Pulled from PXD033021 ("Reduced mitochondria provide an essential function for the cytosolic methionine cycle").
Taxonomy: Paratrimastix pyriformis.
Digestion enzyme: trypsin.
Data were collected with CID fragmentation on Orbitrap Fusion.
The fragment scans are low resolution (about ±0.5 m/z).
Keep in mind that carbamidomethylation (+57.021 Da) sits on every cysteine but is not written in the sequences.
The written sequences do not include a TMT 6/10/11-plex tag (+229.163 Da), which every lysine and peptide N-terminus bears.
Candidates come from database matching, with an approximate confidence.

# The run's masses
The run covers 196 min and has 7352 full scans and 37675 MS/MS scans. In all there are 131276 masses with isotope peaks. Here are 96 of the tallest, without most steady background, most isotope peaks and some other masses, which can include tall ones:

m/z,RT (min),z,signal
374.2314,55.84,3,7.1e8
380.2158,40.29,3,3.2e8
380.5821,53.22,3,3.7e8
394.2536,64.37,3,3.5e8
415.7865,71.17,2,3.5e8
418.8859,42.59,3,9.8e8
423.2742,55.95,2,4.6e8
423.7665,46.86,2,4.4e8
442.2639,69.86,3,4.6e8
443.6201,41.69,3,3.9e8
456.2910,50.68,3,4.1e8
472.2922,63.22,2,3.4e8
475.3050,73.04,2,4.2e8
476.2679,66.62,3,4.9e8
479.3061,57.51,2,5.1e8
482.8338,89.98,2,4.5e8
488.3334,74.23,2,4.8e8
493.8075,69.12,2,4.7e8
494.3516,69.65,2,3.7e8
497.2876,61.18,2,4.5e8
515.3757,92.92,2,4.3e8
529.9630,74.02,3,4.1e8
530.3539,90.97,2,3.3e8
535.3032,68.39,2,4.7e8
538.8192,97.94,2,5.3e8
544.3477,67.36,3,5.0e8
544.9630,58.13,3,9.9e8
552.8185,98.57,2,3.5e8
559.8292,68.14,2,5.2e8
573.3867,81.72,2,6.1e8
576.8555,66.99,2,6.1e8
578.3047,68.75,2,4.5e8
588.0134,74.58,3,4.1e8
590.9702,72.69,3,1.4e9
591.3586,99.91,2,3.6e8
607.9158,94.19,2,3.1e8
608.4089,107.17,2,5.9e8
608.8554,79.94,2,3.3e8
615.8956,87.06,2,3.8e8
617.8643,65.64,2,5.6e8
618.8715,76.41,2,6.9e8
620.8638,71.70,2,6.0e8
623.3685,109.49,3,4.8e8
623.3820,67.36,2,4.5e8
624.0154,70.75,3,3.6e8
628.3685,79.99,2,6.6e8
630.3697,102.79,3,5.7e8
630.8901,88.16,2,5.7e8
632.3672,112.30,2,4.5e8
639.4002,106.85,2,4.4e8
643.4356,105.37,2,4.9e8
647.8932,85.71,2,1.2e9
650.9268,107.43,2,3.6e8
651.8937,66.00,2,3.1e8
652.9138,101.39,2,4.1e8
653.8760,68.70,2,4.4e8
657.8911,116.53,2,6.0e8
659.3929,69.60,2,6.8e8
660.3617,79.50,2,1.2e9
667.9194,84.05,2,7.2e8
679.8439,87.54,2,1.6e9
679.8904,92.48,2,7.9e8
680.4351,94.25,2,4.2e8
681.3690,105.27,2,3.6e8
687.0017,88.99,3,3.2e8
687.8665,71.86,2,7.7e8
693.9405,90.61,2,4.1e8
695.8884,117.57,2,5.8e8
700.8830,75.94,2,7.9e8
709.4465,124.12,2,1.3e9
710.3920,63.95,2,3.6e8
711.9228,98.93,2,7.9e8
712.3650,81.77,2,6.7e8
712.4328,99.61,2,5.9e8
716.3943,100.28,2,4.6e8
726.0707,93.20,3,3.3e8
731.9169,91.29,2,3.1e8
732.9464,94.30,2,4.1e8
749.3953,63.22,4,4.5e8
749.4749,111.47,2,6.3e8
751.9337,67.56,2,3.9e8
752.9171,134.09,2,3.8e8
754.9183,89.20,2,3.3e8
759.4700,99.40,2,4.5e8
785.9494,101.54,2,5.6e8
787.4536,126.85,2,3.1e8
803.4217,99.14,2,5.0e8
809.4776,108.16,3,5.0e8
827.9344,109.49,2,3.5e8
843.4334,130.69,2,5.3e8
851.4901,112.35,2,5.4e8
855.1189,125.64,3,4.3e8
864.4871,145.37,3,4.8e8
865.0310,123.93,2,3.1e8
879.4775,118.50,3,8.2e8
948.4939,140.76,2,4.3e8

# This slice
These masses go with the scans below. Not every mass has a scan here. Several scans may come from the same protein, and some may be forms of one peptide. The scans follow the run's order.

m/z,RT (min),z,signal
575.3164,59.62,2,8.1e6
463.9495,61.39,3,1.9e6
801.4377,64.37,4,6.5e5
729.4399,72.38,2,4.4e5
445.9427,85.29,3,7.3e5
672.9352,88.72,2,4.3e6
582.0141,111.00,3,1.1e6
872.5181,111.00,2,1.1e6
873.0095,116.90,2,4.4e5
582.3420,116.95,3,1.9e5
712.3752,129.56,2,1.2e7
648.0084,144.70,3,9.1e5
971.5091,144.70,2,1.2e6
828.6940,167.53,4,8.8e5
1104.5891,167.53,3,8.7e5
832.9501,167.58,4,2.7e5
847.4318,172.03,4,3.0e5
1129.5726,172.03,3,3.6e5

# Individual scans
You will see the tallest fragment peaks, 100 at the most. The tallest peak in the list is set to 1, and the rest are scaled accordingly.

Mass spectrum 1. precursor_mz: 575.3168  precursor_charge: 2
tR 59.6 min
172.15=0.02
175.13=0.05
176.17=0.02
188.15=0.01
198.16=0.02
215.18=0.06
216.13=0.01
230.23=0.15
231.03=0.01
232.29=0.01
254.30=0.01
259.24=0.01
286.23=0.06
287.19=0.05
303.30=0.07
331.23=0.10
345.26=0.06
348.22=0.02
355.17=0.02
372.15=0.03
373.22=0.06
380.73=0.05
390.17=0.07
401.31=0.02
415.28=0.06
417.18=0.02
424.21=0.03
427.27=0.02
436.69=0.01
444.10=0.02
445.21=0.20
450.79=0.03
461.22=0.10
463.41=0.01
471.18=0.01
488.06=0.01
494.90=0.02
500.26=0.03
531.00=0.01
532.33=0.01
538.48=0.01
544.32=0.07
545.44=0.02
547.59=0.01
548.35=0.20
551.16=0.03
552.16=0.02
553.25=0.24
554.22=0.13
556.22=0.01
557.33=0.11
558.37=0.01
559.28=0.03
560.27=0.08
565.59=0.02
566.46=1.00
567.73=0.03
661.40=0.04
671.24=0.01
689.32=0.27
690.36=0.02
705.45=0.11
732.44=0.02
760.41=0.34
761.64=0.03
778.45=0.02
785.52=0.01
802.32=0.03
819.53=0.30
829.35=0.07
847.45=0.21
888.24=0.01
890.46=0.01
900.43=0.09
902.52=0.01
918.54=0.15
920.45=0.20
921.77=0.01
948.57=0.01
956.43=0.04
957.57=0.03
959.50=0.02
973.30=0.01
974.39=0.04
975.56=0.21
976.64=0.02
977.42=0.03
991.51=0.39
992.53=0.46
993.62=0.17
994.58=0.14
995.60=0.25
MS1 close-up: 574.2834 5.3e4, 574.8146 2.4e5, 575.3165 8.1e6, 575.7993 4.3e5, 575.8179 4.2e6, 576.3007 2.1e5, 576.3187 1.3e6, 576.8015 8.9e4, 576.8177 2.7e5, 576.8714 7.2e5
Labelled peaks: 175.13: y1 +R | 390.17: y4 +SAG | 461.22: y5 +A | 705.45: y7 +ML | 819.53: y8 +N | 331.23: b1 +T | 445.21: b2 +N | 689.32: b4 +ML | 760.41: b5 +A | 847.45: b6 +S | 918.54: b7 +A | 975.56: b8 +G | 215.18: y2-17 | 286.23: y3-17 | 372.15: y4-18 | 373.22: y4-17 | 557.33: y6-17 | 802.32: y8-17 | 559.28: b3-17 | 900.43: b7-18 | 548.35: a3 | 661.40: a4 | 566.46: parent-18^2+ | 690.36: b4 13C | 976.64: b8 13C
Putative peptide: TNMLASAGR
Estimated probability: 0.99
From: WD-40 repeat protein (PAPYR_7682, A0ABQ8UCF2)

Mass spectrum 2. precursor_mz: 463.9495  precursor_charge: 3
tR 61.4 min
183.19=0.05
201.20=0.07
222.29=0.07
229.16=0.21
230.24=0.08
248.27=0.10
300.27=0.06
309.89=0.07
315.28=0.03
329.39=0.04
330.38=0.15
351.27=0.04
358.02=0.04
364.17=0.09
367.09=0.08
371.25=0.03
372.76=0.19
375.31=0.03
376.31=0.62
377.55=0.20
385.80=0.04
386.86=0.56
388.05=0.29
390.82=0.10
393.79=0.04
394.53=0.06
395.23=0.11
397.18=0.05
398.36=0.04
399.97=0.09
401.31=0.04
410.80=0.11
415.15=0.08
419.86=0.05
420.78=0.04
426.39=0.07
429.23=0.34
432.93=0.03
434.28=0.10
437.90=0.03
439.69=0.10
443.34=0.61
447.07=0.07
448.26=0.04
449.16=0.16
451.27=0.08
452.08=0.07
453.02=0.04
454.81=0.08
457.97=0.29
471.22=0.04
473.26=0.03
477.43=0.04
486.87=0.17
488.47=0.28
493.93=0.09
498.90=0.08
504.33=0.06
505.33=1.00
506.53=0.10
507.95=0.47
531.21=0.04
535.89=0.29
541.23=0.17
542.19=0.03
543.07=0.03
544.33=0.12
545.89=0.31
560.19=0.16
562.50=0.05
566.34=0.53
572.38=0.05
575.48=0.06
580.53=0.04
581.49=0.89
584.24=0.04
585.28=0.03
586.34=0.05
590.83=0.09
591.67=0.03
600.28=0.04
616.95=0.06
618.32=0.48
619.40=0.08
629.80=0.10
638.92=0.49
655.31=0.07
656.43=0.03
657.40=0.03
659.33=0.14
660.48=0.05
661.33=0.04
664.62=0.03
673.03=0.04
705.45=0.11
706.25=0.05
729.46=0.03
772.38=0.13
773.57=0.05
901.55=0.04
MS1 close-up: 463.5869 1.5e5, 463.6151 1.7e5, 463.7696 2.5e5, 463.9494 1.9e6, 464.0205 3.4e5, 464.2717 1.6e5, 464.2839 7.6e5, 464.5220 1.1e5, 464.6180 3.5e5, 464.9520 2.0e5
Labelled peaks: none made
Putative peptide: no reliable match

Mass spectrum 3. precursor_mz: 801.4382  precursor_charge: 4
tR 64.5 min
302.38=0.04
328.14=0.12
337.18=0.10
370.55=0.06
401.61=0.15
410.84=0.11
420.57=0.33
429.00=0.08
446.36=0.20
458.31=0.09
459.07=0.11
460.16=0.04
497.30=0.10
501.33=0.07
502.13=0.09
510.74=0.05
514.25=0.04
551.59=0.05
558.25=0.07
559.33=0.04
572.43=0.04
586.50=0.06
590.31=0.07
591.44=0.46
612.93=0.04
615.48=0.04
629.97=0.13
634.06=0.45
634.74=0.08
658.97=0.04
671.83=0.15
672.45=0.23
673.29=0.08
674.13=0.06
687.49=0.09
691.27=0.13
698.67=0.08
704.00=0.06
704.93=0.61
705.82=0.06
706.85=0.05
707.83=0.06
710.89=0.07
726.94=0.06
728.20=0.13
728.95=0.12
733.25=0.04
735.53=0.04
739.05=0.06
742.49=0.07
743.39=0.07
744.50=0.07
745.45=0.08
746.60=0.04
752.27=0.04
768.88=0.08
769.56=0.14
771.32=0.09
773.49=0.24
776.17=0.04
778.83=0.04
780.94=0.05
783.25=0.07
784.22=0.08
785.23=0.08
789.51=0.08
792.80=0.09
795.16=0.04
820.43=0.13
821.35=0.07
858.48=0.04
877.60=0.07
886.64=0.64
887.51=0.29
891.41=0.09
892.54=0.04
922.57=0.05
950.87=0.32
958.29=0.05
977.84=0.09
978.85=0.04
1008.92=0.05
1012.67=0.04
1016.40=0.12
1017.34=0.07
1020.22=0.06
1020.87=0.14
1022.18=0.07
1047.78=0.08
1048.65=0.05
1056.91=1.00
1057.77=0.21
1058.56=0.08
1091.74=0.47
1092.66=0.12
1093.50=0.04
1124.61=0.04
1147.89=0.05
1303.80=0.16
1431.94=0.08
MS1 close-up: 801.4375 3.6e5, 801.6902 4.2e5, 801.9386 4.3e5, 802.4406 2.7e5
Labelled peaks: 886.64: y10^2+ | 950.87: y12^2+ +GA | 1056.91: y14^2+ +PD | 704.93: y14^3+ | 820.43: b6 | 1020.87: b8 +AE | 1091.74: b9 +A | 1303.80: b11 +PD | 1431.94: b13 +GA | 572.43: b4-18 | 821.35: b6 13C | 1092.66: b9 13C
Putative peptide: TSATTEAEAPDGAPADDDKKPAK
Estimated probability: 0.98
From: Sister chromatid cohesion protein (PAPYR_11851, A0ABQ8U2Y3)

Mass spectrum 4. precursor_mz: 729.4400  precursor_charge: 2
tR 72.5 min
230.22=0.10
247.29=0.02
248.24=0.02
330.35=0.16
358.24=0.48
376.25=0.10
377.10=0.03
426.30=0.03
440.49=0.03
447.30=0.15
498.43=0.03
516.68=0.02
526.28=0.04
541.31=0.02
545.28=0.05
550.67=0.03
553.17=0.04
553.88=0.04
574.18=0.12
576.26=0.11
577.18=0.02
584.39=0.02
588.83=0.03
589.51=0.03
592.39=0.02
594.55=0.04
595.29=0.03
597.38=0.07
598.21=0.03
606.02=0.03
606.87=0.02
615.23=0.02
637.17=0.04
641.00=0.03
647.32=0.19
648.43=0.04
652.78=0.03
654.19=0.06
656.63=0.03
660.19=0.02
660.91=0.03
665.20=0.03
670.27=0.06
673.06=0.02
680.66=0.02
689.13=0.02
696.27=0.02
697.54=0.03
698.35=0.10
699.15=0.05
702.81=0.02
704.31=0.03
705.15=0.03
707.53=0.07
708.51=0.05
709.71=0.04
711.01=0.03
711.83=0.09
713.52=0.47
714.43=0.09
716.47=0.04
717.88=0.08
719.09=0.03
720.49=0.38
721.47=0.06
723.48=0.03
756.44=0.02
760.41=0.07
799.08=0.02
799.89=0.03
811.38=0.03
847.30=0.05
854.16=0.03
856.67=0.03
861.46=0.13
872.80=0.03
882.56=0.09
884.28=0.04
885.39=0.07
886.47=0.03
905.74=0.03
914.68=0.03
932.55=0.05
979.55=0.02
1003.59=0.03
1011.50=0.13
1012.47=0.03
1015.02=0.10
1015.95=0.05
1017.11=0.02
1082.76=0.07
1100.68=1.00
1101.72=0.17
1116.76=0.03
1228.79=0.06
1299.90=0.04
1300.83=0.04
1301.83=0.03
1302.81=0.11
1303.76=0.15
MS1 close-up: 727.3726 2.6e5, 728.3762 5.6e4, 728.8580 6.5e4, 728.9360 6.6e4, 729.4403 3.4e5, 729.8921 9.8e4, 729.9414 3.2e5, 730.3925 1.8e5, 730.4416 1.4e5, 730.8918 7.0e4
Labelled peaks: 376.25: y1 +K | 447.30: y2 +A | 576.26: y3 +E | 647.32: y4 +A | 760.41: y5 +L | 861.46: y6 +T | 932.55: y7 +A | 1003.59: y8 +A | 1100.68: y9 +P | 358.24: b1 +Q | 526.28: b3 +PA | 597.38: b4 +A | 698.35: b5 +T | 811.38: b6 +L | 882.56: b7 +A | 1011.50: b8 +E | 330.35: a1 | 720.49: parent-18^2+ | 377.10: y1 13C | 577.18: y3 13C | 598.21: b4 13C | 648.43: y4 13C | 699.15: b5 13C | 1012.47: b8 13C | 1101.72: y9 13C
Putative peptide: QPAATLAEAK
Estimated probability: 0.99
From: Sister chromatid cohesion protein (PAPYR_11851, A0ABQ8U2Y3)

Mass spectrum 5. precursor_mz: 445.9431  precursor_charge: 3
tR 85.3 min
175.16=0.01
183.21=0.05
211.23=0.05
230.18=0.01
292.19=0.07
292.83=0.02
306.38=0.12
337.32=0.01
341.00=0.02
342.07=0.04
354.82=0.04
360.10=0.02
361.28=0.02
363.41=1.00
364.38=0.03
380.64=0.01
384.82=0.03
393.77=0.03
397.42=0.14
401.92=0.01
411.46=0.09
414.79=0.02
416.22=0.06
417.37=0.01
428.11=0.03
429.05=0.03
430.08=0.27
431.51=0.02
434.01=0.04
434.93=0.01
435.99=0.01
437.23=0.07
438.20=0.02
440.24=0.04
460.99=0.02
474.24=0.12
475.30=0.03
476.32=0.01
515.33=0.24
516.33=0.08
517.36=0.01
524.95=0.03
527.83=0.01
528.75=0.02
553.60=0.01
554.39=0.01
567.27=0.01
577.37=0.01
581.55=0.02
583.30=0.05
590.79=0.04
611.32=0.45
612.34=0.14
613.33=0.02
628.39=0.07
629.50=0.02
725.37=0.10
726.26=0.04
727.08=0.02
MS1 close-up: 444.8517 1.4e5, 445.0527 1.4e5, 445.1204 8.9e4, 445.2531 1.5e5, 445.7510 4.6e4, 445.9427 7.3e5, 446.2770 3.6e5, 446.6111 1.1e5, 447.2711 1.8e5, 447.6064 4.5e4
Labelled peaks: 416.22: y3 +QLR | 515.33: y4 +V | 628.39: y5 +L | 725.37: y6 +P | 363.41: y6^2+ | 361.28: b1 +M | 474.24: b2 +L | 611.32: b3 +H | 411.46: b5^2+ +PL | 460.99: b6^2+ +V | 524.95: b7^2+ +Q | 583.30: a3 | 306.38: b3^2+ or y5-17^2+ | 417.37: y3 13C | 475.30: b2 13C | 516.33: y4 13C | 612.34: b3 13C | 629.50: y5 13C | 726.26: y6 13C
Putative peptide: MLHPLVQLR
Estimated probability: 0.99
From: Ribosome biogenesis protein YTM1 (PAPYR_5382, A0ABQ8UKU6)

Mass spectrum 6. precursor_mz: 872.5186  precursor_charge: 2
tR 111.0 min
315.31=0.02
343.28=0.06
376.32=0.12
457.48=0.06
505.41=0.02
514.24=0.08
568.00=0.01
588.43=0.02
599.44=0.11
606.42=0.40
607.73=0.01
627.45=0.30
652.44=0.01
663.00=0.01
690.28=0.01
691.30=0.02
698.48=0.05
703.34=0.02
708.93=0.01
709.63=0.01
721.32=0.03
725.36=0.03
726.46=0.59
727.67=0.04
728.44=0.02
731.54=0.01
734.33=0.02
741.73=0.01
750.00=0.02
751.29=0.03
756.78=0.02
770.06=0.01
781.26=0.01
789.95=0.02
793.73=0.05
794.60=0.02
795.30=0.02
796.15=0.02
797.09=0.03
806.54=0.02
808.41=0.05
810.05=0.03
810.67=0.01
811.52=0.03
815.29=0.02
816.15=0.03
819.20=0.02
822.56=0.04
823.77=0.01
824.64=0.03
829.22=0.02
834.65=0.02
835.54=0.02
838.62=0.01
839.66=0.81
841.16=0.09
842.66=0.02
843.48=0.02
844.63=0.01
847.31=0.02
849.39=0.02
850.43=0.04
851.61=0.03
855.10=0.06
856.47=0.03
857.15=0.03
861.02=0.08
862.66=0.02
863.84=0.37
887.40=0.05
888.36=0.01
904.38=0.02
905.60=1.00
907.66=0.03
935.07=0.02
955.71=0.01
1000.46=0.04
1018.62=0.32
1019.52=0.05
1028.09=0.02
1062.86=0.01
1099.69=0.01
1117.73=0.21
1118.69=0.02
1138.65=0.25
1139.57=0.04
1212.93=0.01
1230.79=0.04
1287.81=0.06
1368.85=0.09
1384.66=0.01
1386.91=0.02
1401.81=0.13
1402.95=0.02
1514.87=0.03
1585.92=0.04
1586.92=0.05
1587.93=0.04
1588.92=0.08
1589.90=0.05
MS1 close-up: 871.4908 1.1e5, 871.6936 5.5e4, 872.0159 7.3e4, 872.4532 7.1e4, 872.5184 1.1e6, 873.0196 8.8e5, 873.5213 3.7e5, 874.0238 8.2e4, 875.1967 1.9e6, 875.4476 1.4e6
Labelled peaks: 376.32: y1 +K | 505.41: y2 +E | 606.42: y3 +T | 721.32: y4 +D | 808.41: y5 +S | 905.60: y6 +P | 1018.62: y7 +I | 1117.73: y8 +V | 1230.79: y9 +L | 1287.81: y10 +G | 1401.81: y11 +N | 343.28: b1 +L | 457.48: b2 +N | 514.24: b3 +G | 627.45: b4 +L | 726.46: b5 +V | 839.66: b6 +I | 1138.65: b9 +PSD | 1368.85: b11 +TE | 703.34: y4-18 | 822.56: b6-17 | 599.44: a4 | 698.48: a5 | 863.84: parent-18^2+ | 1019.52: y7 13C | 1118.69: y8 13C | 1139.57: b9 13C | 1402.95: y11 13C
Putative peptide: LNGLVIPSDTEK
Estimated probability: 0.99
From: Sister chromatid cohesion protein (PAPYR_11851, A0ABQ8U2Y3)

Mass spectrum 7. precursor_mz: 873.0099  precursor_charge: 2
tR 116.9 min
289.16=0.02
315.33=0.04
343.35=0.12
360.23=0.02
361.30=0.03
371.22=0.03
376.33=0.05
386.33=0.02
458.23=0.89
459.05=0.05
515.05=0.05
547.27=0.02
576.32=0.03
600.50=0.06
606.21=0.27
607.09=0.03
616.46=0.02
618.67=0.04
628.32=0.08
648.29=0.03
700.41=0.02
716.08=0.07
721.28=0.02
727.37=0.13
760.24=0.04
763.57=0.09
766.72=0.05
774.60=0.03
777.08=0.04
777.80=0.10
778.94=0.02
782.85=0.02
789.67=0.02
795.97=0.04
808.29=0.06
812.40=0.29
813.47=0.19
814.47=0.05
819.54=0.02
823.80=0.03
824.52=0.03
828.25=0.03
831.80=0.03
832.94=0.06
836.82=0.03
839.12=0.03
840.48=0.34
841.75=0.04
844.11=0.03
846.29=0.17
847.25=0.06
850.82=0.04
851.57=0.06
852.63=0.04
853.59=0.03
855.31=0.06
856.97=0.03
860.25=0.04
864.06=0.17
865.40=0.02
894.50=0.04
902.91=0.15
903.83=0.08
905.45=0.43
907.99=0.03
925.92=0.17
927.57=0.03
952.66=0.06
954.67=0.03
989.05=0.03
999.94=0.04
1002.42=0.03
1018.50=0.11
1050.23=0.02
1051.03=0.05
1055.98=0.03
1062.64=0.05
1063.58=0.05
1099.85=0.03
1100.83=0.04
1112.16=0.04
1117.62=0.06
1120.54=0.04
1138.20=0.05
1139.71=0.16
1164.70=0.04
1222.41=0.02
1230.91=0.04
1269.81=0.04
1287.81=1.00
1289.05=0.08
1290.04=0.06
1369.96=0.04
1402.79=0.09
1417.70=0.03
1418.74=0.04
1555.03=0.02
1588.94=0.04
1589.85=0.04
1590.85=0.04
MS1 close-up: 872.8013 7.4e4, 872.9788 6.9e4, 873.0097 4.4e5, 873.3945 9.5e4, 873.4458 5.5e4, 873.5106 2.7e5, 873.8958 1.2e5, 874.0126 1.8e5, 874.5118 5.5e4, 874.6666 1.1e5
Relative to scan 6, this peptide measures about 0.98 Da heavier. Shared peaks include that scan's b1, y1, y3, y4, y6, y7, y8 and y10.
Labelled peaks: 376.33: y1 +K | 606.21: y3 +TE | 721.28: y4 +D | 905.45: y6 +PS | 1018.50: y7 +I | 1117.62: y8 +V | 1287.81: y10 +GL | 1402.79: y11 +N(+0.98) | 343.35: b1 +L | 458.23: b2 +N(+0.98) | 628.32: b4 +GL | 727.37: b5 +V | 840.48: b6 +I | 1139.71: b9 +PSD | 864.06: parent-18^2+ | 459.05: b2 13C | 607.09: y3 13C
Putative peptide: LN(+0.98)GLVIPSDTEK
Estimated probability: 0.99
From: Sister chromatid cohesion protein (PAPYR_11851, A0ABQ8U2Y3)

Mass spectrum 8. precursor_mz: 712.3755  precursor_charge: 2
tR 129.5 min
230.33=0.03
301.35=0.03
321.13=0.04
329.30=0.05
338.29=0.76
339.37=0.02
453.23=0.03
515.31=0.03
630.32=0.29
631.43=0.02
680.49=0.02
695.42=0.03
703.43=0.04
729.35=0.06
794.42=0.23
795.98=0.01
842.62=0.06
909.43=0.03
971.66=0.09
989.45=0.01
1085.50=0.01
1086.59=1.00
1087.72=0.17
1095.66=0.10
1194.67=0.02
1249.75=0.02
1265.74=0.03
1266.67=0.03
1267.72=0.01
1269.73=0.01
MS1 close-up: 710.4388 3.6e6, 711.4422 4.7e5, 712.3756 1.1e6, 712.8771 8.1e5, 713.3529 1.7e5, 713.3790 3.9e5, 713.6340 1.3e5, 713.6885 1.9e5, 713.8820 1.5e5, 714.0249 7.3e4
Labelled peaks: 338.29: y2 +YR | 453.23: y3 +D | 695.42: y5 +LE | 794.42: y6 +V | 909.43: y7 +D | 1095.66: y8 +W | 329.30: b1 +V | 515.31: b2 +W | 630.32: b3 +D | 729.35: b4 +V | 842.62: b5 +L | 971.66: b6 +E | 1086.59: b7 +D | 1249.75: b8 +Y | 321.13: y2-17 | 301.35: a1 | 703.43: parent-18^2+ | 631.43: b3 13C | 1087.72: b7 13C
Putative peptide: VWDVLEDYR
Estimated probability: 0.99
From: WD-40 repeat protein (PAPYR_7682, A0ABQ8UCF2)

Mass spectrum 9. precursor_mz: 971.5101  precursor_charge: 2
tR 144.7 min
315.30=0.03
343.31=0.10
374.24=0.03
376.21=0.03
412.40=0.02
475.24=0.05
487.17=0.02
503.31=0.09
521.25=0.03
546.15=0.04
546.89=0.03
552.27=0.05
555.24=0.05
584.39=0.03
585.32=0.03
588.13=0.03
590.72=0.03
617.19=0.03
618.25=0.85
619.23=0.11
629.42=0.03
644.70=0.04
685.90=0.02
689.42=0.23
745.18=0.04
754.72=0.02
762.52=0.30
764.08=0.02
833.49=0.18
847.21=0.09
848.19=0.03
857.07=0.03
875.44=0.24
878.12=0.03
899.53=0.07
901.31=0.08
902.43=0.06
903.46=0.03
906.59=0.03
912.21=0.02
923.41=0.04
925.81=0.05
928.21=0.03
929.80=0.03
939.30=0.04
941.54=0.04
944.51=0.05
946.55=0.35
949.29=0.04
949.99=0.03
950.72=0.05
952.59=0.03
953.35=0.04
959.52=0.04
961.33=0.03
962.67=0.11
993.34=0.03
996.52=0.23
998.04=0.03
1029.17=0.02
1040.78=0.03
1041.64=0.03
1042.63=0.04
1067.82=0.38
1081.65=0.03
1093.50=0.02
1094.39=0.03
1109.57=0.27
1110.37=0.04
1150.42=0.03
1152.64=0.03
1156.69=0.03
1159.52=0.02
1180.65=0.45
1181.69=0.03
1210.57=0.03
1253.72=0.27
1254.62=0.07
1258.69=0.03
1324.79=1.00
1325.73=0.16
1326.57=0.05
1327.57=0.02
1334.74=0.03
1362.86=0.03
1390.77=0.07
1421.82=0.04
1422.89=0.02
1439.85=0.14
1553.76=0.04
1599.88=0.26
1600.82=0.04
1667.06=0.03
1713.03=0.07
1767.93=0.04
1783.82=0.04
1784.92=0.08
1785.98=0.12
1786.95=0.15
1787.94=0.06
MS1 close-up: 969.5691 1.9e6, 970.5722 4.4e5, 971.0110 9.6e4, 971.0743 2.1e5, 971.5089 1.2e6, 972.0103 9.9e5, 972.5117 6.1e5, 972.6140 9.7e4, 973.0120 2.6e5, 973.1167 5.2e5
Labelled peaks: 552.27: y4 | 762.52: y6 +PI | 833.49: y7 +A | 996.52: y8 +Y | 1067.82: y9 +A | 1253.72: y10 +W | 1324.79: y11 +A | 1439.85: y12 +D | 1599.88: y13 +C | 343.31: b1 +L | 503.31: b2 +C | 618.25: b3 +D | 689.42: b4 +A | 875.44: b5 +W | 946.55: b6 +A | 1109.57: b7 +Y | 1180.65: b8 +A | 1390.77: b10 +PI | 1553.76: b11 +Y | 1767.93: b13 +LT | 1421.82: y12-18 | 315.30: a1 | 1152.64: a8 | 962.67: parent-18^2+ | 619.23: b3 13C | 1181.69: b8 13C | 1254.62: y10 13C | 1325.73: y11 13C | 1422.89: y12-18 13C | 1600.82: y13 13C
Putative peptide: LCDAWAYAPIYLTR
Estimated probability: 0.99
From: Sister chromatid cohesion protein (PAPYR_11851, A0ABQ8U2Y3)

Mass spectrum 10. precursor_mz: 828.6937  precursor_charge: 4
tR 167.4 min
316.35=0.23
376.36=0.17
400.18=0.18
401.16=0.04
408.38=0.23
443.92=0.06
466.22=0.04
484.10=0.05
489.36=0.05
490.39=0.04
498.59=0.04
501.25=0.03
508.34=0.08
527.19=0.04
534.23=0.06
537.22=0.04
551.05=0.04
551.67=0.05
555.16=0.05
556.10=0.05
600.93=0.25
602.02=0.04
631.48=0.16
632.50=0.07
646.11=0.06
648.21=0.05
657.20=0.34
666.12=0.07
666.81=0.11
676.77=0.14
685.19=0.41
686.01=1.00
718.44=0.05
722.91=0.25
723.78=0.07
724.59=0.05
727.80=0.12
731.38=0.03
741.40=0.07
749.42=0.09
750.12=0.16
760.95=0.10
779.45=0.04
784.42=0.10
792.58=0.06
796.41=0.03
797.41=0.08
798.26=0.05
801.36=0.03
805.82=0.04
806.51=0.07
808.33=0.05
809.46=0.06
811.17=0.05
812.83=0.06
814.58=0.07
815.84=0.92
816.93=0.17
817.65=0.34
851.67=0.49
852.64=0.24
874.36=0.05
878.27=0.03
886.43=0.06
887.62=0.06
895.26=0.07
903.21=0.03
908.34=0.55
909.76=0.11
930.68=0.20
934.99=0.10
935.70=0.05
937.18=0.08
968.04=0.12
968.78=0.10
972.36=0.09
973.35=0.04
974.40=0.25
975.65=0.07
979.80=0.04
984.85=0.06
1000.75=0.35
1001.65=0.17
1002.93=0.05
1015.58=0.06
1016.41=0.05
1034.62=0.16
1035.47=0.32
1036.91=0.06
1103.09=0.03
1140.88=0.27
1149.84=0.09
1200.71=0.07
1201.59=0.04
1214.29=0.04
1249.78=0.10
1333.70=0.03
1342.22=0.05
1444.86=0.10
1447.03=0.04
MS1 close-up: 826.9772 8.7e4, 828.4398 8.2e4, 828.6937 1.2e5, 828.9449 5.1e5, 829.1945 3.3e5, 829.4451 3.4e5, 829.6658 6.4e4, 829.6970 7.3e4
Labelled peaks: 376.36: y1 +K | 631.48: y4 +PAS | 316.35: y4^2+ | 718.44: y5 +S | 408.38: y6^2+ +P | 1015.58: y8 +EA | 508.34: y8^2+ | 657.20: y11^2+ +PTV | 749.42: y13^2+ +QG | 934.99: y16^2+ +WAL | 501.25: b3 +LAS | 801.36: b6 +GGW | 1200.71: b10 | 600.93: b10^2+ | 1444.86: b12 +ML | 722.91: b12^2+ | 851.67: b14^2+ +WA | 908.34: b15^2+ +L | 972.36: b16^2+ +Q | 1000.75: b17^2+ +G | 815.84: y6 or b13^2+ | 632.50: y4 13C | 1201.59: b10 13C
Putative peptide: LASGGWDNAVMLWALQGPTVEAPSPASK
Estimated probability: 0.99
From: Ribosome biogenesis protein YTM1 (PAPYR_5382, A0ABQ8UKU6)

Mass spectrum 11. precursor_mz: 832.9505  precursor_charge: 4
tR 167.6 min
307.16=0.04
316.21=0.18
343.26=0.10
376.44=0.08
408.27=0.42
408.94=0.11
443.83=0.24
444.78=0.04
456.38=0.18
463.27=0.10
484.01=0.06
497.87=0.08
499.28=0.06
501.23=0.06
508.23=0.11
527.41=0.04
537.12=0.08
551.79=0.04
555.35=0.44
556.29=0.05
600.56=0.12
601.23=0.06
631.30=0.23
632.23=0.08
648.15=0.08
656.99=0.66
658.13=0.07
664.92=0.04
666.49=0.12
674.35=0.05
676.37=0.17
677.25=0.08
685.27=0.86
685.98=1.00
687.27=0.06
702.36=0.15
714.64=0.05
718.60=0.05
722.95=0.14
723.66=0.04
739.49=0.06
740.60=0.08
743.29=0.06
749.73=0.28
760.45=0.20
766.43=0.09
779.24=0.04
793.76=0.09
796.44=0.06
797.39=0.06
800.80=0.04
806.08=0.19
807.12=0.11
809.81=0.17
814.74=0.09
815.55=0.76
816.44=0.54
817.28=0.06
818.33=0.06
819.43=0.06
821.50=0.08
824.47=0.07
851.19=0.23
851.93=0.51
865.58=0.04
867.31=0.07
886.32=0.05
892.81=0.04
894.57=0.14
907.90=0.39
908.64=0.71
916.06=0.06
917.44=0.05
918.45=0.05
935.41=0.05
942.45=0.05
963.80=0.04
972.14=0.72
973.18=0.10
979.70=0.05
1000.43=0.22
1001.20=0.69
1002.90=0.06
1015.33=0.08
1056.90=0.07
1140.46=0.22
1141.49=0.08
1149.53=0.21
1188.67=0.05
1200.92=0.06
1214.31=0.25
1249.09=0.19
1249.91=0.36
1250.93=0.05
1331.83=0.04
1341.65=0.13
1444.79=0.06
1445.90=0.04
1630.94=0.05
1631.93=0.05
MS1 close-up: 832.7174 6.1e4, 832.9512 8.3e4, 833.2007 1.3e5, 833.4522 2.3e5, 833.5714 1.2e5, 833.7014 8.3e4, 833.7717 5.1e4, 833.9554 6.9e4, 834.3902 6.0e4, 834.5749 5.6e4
Labelled peaks: 376.44: y1 +K | 463.27: y2 +S | 631.30: y4 +PA | 316.21: y4^2+ | 718.60: y5 +S | 815.55: y6 +P | 408.27: y6^2+ | 443.83: y7^2+ +A | 1015.33: y8 +E | 508.23: y8^2+ | 656.99: y11^2+ +PTV | 685.27: y12^2+ +G | 749.73: y13^2+ +Q | 806.08: y14^2+ +L | 1149.53: y20^2+ | 343.26: b1 +L | 501.23: b3 +AS | 916.06: b15^2+ | 632.23: y4 13C
Putative peptide: LASGGWDNAVM(+15.99)LWALQGPTVEAPSPASK selected as M+1
Estimated probability: 0.50
Competing matches: LASGGWDNAVMLWALQGP(+15.99)TVEAPSPASK selected as M+1 (0.25); LASGGWDNAVMLW(+15.99)ALQGPTVEAPSPASK selected as M+1 (0.15)
The doubt is over which residue is modified.
From: Ribosome biogenesis protein YTM1 (PAPYR_5382, A0ABQ8UKU6)

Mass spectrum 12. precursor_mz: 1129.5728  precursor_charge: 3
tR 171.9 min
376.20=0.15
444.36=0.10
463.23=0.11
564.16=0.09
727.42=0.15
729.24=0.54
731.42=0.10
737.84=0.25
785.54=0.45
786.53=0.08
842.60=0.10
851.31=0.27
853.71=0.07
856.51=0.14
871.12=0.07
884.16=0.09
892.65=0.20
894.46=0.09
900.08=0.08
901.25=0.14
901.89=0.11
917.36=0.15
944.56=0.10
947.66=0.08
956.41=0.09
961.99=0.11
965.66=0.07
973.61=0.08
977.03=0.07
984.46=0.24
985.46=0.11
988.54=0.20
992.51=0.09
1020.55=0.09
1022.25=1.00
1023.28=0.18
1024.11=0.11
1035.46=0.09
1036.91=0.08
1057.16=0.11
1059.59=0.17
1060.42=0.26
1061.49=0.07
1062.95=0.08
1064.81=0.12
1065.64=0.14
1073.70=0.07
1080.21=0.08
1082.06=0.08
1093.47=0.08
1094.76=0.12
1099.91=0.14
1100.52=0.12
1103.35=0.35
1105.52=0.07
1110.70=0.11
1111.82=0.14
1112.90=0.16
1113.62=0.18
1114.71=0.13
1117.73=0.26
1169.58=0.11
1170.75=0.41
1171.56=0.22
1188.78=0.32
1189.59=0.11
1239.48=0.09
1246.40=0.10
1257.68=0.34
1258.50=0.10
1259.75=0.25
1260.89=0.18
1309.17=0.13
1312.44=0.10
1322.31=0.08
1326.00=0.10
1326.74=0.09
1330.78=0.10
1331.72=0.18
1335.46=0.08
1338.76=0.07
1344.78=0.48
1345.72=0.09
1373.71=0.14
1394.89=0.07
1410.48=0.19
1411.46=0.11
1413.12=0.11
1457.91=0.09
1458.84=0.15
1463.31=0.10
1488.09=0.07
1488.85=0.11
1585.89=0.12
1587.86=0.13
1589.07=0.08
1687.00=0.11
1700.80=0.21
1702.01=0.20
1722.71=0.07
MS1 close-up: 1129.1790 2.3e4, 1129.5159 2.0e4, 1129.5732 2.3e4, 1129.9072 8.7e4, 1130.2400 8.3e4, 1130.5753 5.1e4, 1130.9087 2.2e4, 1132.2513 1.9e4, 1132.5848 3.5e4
Labelled peaks: 376.20: y1 +K | 463.23: y2 +S | 727.42: y4 +YT | 856.51: y5 +E | 984.46: y6 +Q | 1113.62: y7 +E | 1170.75: y8 +G | 1257.68: y9 +S | 1344.78: y10 +S | 1457.91: y11 +L | 1585.89: y12 +Q | 1687.00: y13 +T | 1064.81: y17^2+ | 444.36: b2 +DV | 731.42: b5 +TGE | 917.36: b6 +W | 988.54: b7 +A | 1059.59: b8 +A | 1188.78: b9 +E | 1259.75: b10 +A | 1373.71: b11 +N | 1587.86: b13 +TL | 1700.80: b14 +L | 851.31: b14^2+ | 901.89: b15^2+ +T | 965.66: b16^2+ +Q | 1022.25: b17^2+ +L | 1065.64: b18^2+ +S | 1330.78: b23^2+ | 1326.74: y10-18 | 785.54: b13-18^2+ | 985.46: y6 13C | 1114.71: y7 13C | 1171.56: y8 13C | 1189.59: b9 13C | 1258.50: y9 13C | 1260.89: b10 13C | 1345.72: y10 13C
Putative peptide: DVTGEWAAEANTLLTQLSSGEQEYTSK
Estimated probability: 0.99
From: Ras-related protein Rab-36 (PAPYR_2474, A0ABQ8UPF0)

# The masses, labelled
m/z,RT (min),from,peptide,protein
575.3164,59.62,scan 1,TNMLASAGR,WD-40 repeat protein (A0ABQ8UCF2)
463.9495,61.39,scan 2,unassigned,-
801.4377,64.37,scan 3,TSATTEAEAPDGAPADDDKKPAK,Sister chromatid cohesion protein (A0ABQ8U2Y3)
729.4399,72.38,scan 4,QPAATLAEAK,Sister chromatid cohesion protein (A0ABQ8U2Y3)
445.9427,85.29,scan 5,MLHPLVQLR,Ribosome biogenesis protein YTM1 (A0ABQ8UKU6)
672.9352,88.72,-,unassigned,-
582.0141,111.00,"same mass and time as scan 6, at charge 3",LNGLVIPSDTEK,Sister chromatid cohesion protein (A0ABQ8U2Y3)
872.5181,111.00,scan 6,LNGLVIPSDTEK,Sister chromatid cohesion protein (A0ABQ8U2Y3)
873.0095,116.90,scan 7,LN(+0.98)GLVIPSDTEK,Sister chromatid cohesion protein (A0ABQ8U2Y3)
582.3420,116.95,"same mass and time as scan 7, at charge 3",LN(+0.98)GLVIPSDTEK,Sister chromatid cohesion protein (A0ABQ8U2Y3)
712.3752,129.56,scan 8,VWDVLEDYR,WD-40 repeat protein (A0ABQ8UCF2)
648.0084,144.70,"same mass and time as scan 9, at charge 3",LCDAWAYAPIYLTR,Sister chromatid cohesion protein (A0ABQ8U2Y3)
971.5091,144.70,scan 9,LCDAWAYAPIYLTR,Sister chromatid cohesion protein (A0ABQ8U2Y3)
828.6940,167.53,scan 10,LASGGWDNAVMLWALQGPTVEAPSPASK,Ribosome biogenesis protein YTM1 (A0ABQ8UKU6)
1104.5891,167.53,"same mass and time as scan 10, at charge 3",LASGGWDNAVMLWALQGPTVEAPSPASK,Ribosome biogenesis protein YTM1 (A0ABQ8UKU6)
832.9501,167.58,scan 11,LASGGWDNAVM(+15.99)LWALQGPTVEAPSPASK selected as M+1 (site uncertain),Ribosome biogenesis protein YTM1 (A0ABQ8UKU6)
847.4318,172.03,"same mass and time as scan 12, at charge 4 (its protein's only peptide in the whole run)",DVTGEWAAEANTLLTQLSSGEQEYTSK,Ras-related protein Rab-36 (A0ABQ8UPF0) (rests on one peptide)
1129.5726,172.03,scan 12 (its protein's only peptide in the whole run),DVTGEWAAEANTLLTQLSSGEQEYTSK,Ras-related protein Rab-36 (A0ABQ8UPF0) (rests on one peptide)

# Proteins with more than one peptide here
- Scans 1 and 8: 2 peptides of WD-40 repeat protein (PAPYR_7682, A0ABQ8UCF2). These scans cover residues 205-213 and 234-242 of its 973 residues.
- Scans 3, 4, 6, 7 and 9: 4 peptides of Sister chromatid cohesion protein (PAPYR_11851, A0ABQ8U2Y3). These scans cover residues 363-385, 746-755, 2217-2230 and 2415-2426 of its 2592 residues.
- Scans 5, 10 and 11: 2 peptides of Ribosome biogenesis protein YTM1 (PAPYR_5382, A0ABQ8UKU6). These scans cover residues 208-235 and 272-280 of its 510 residues.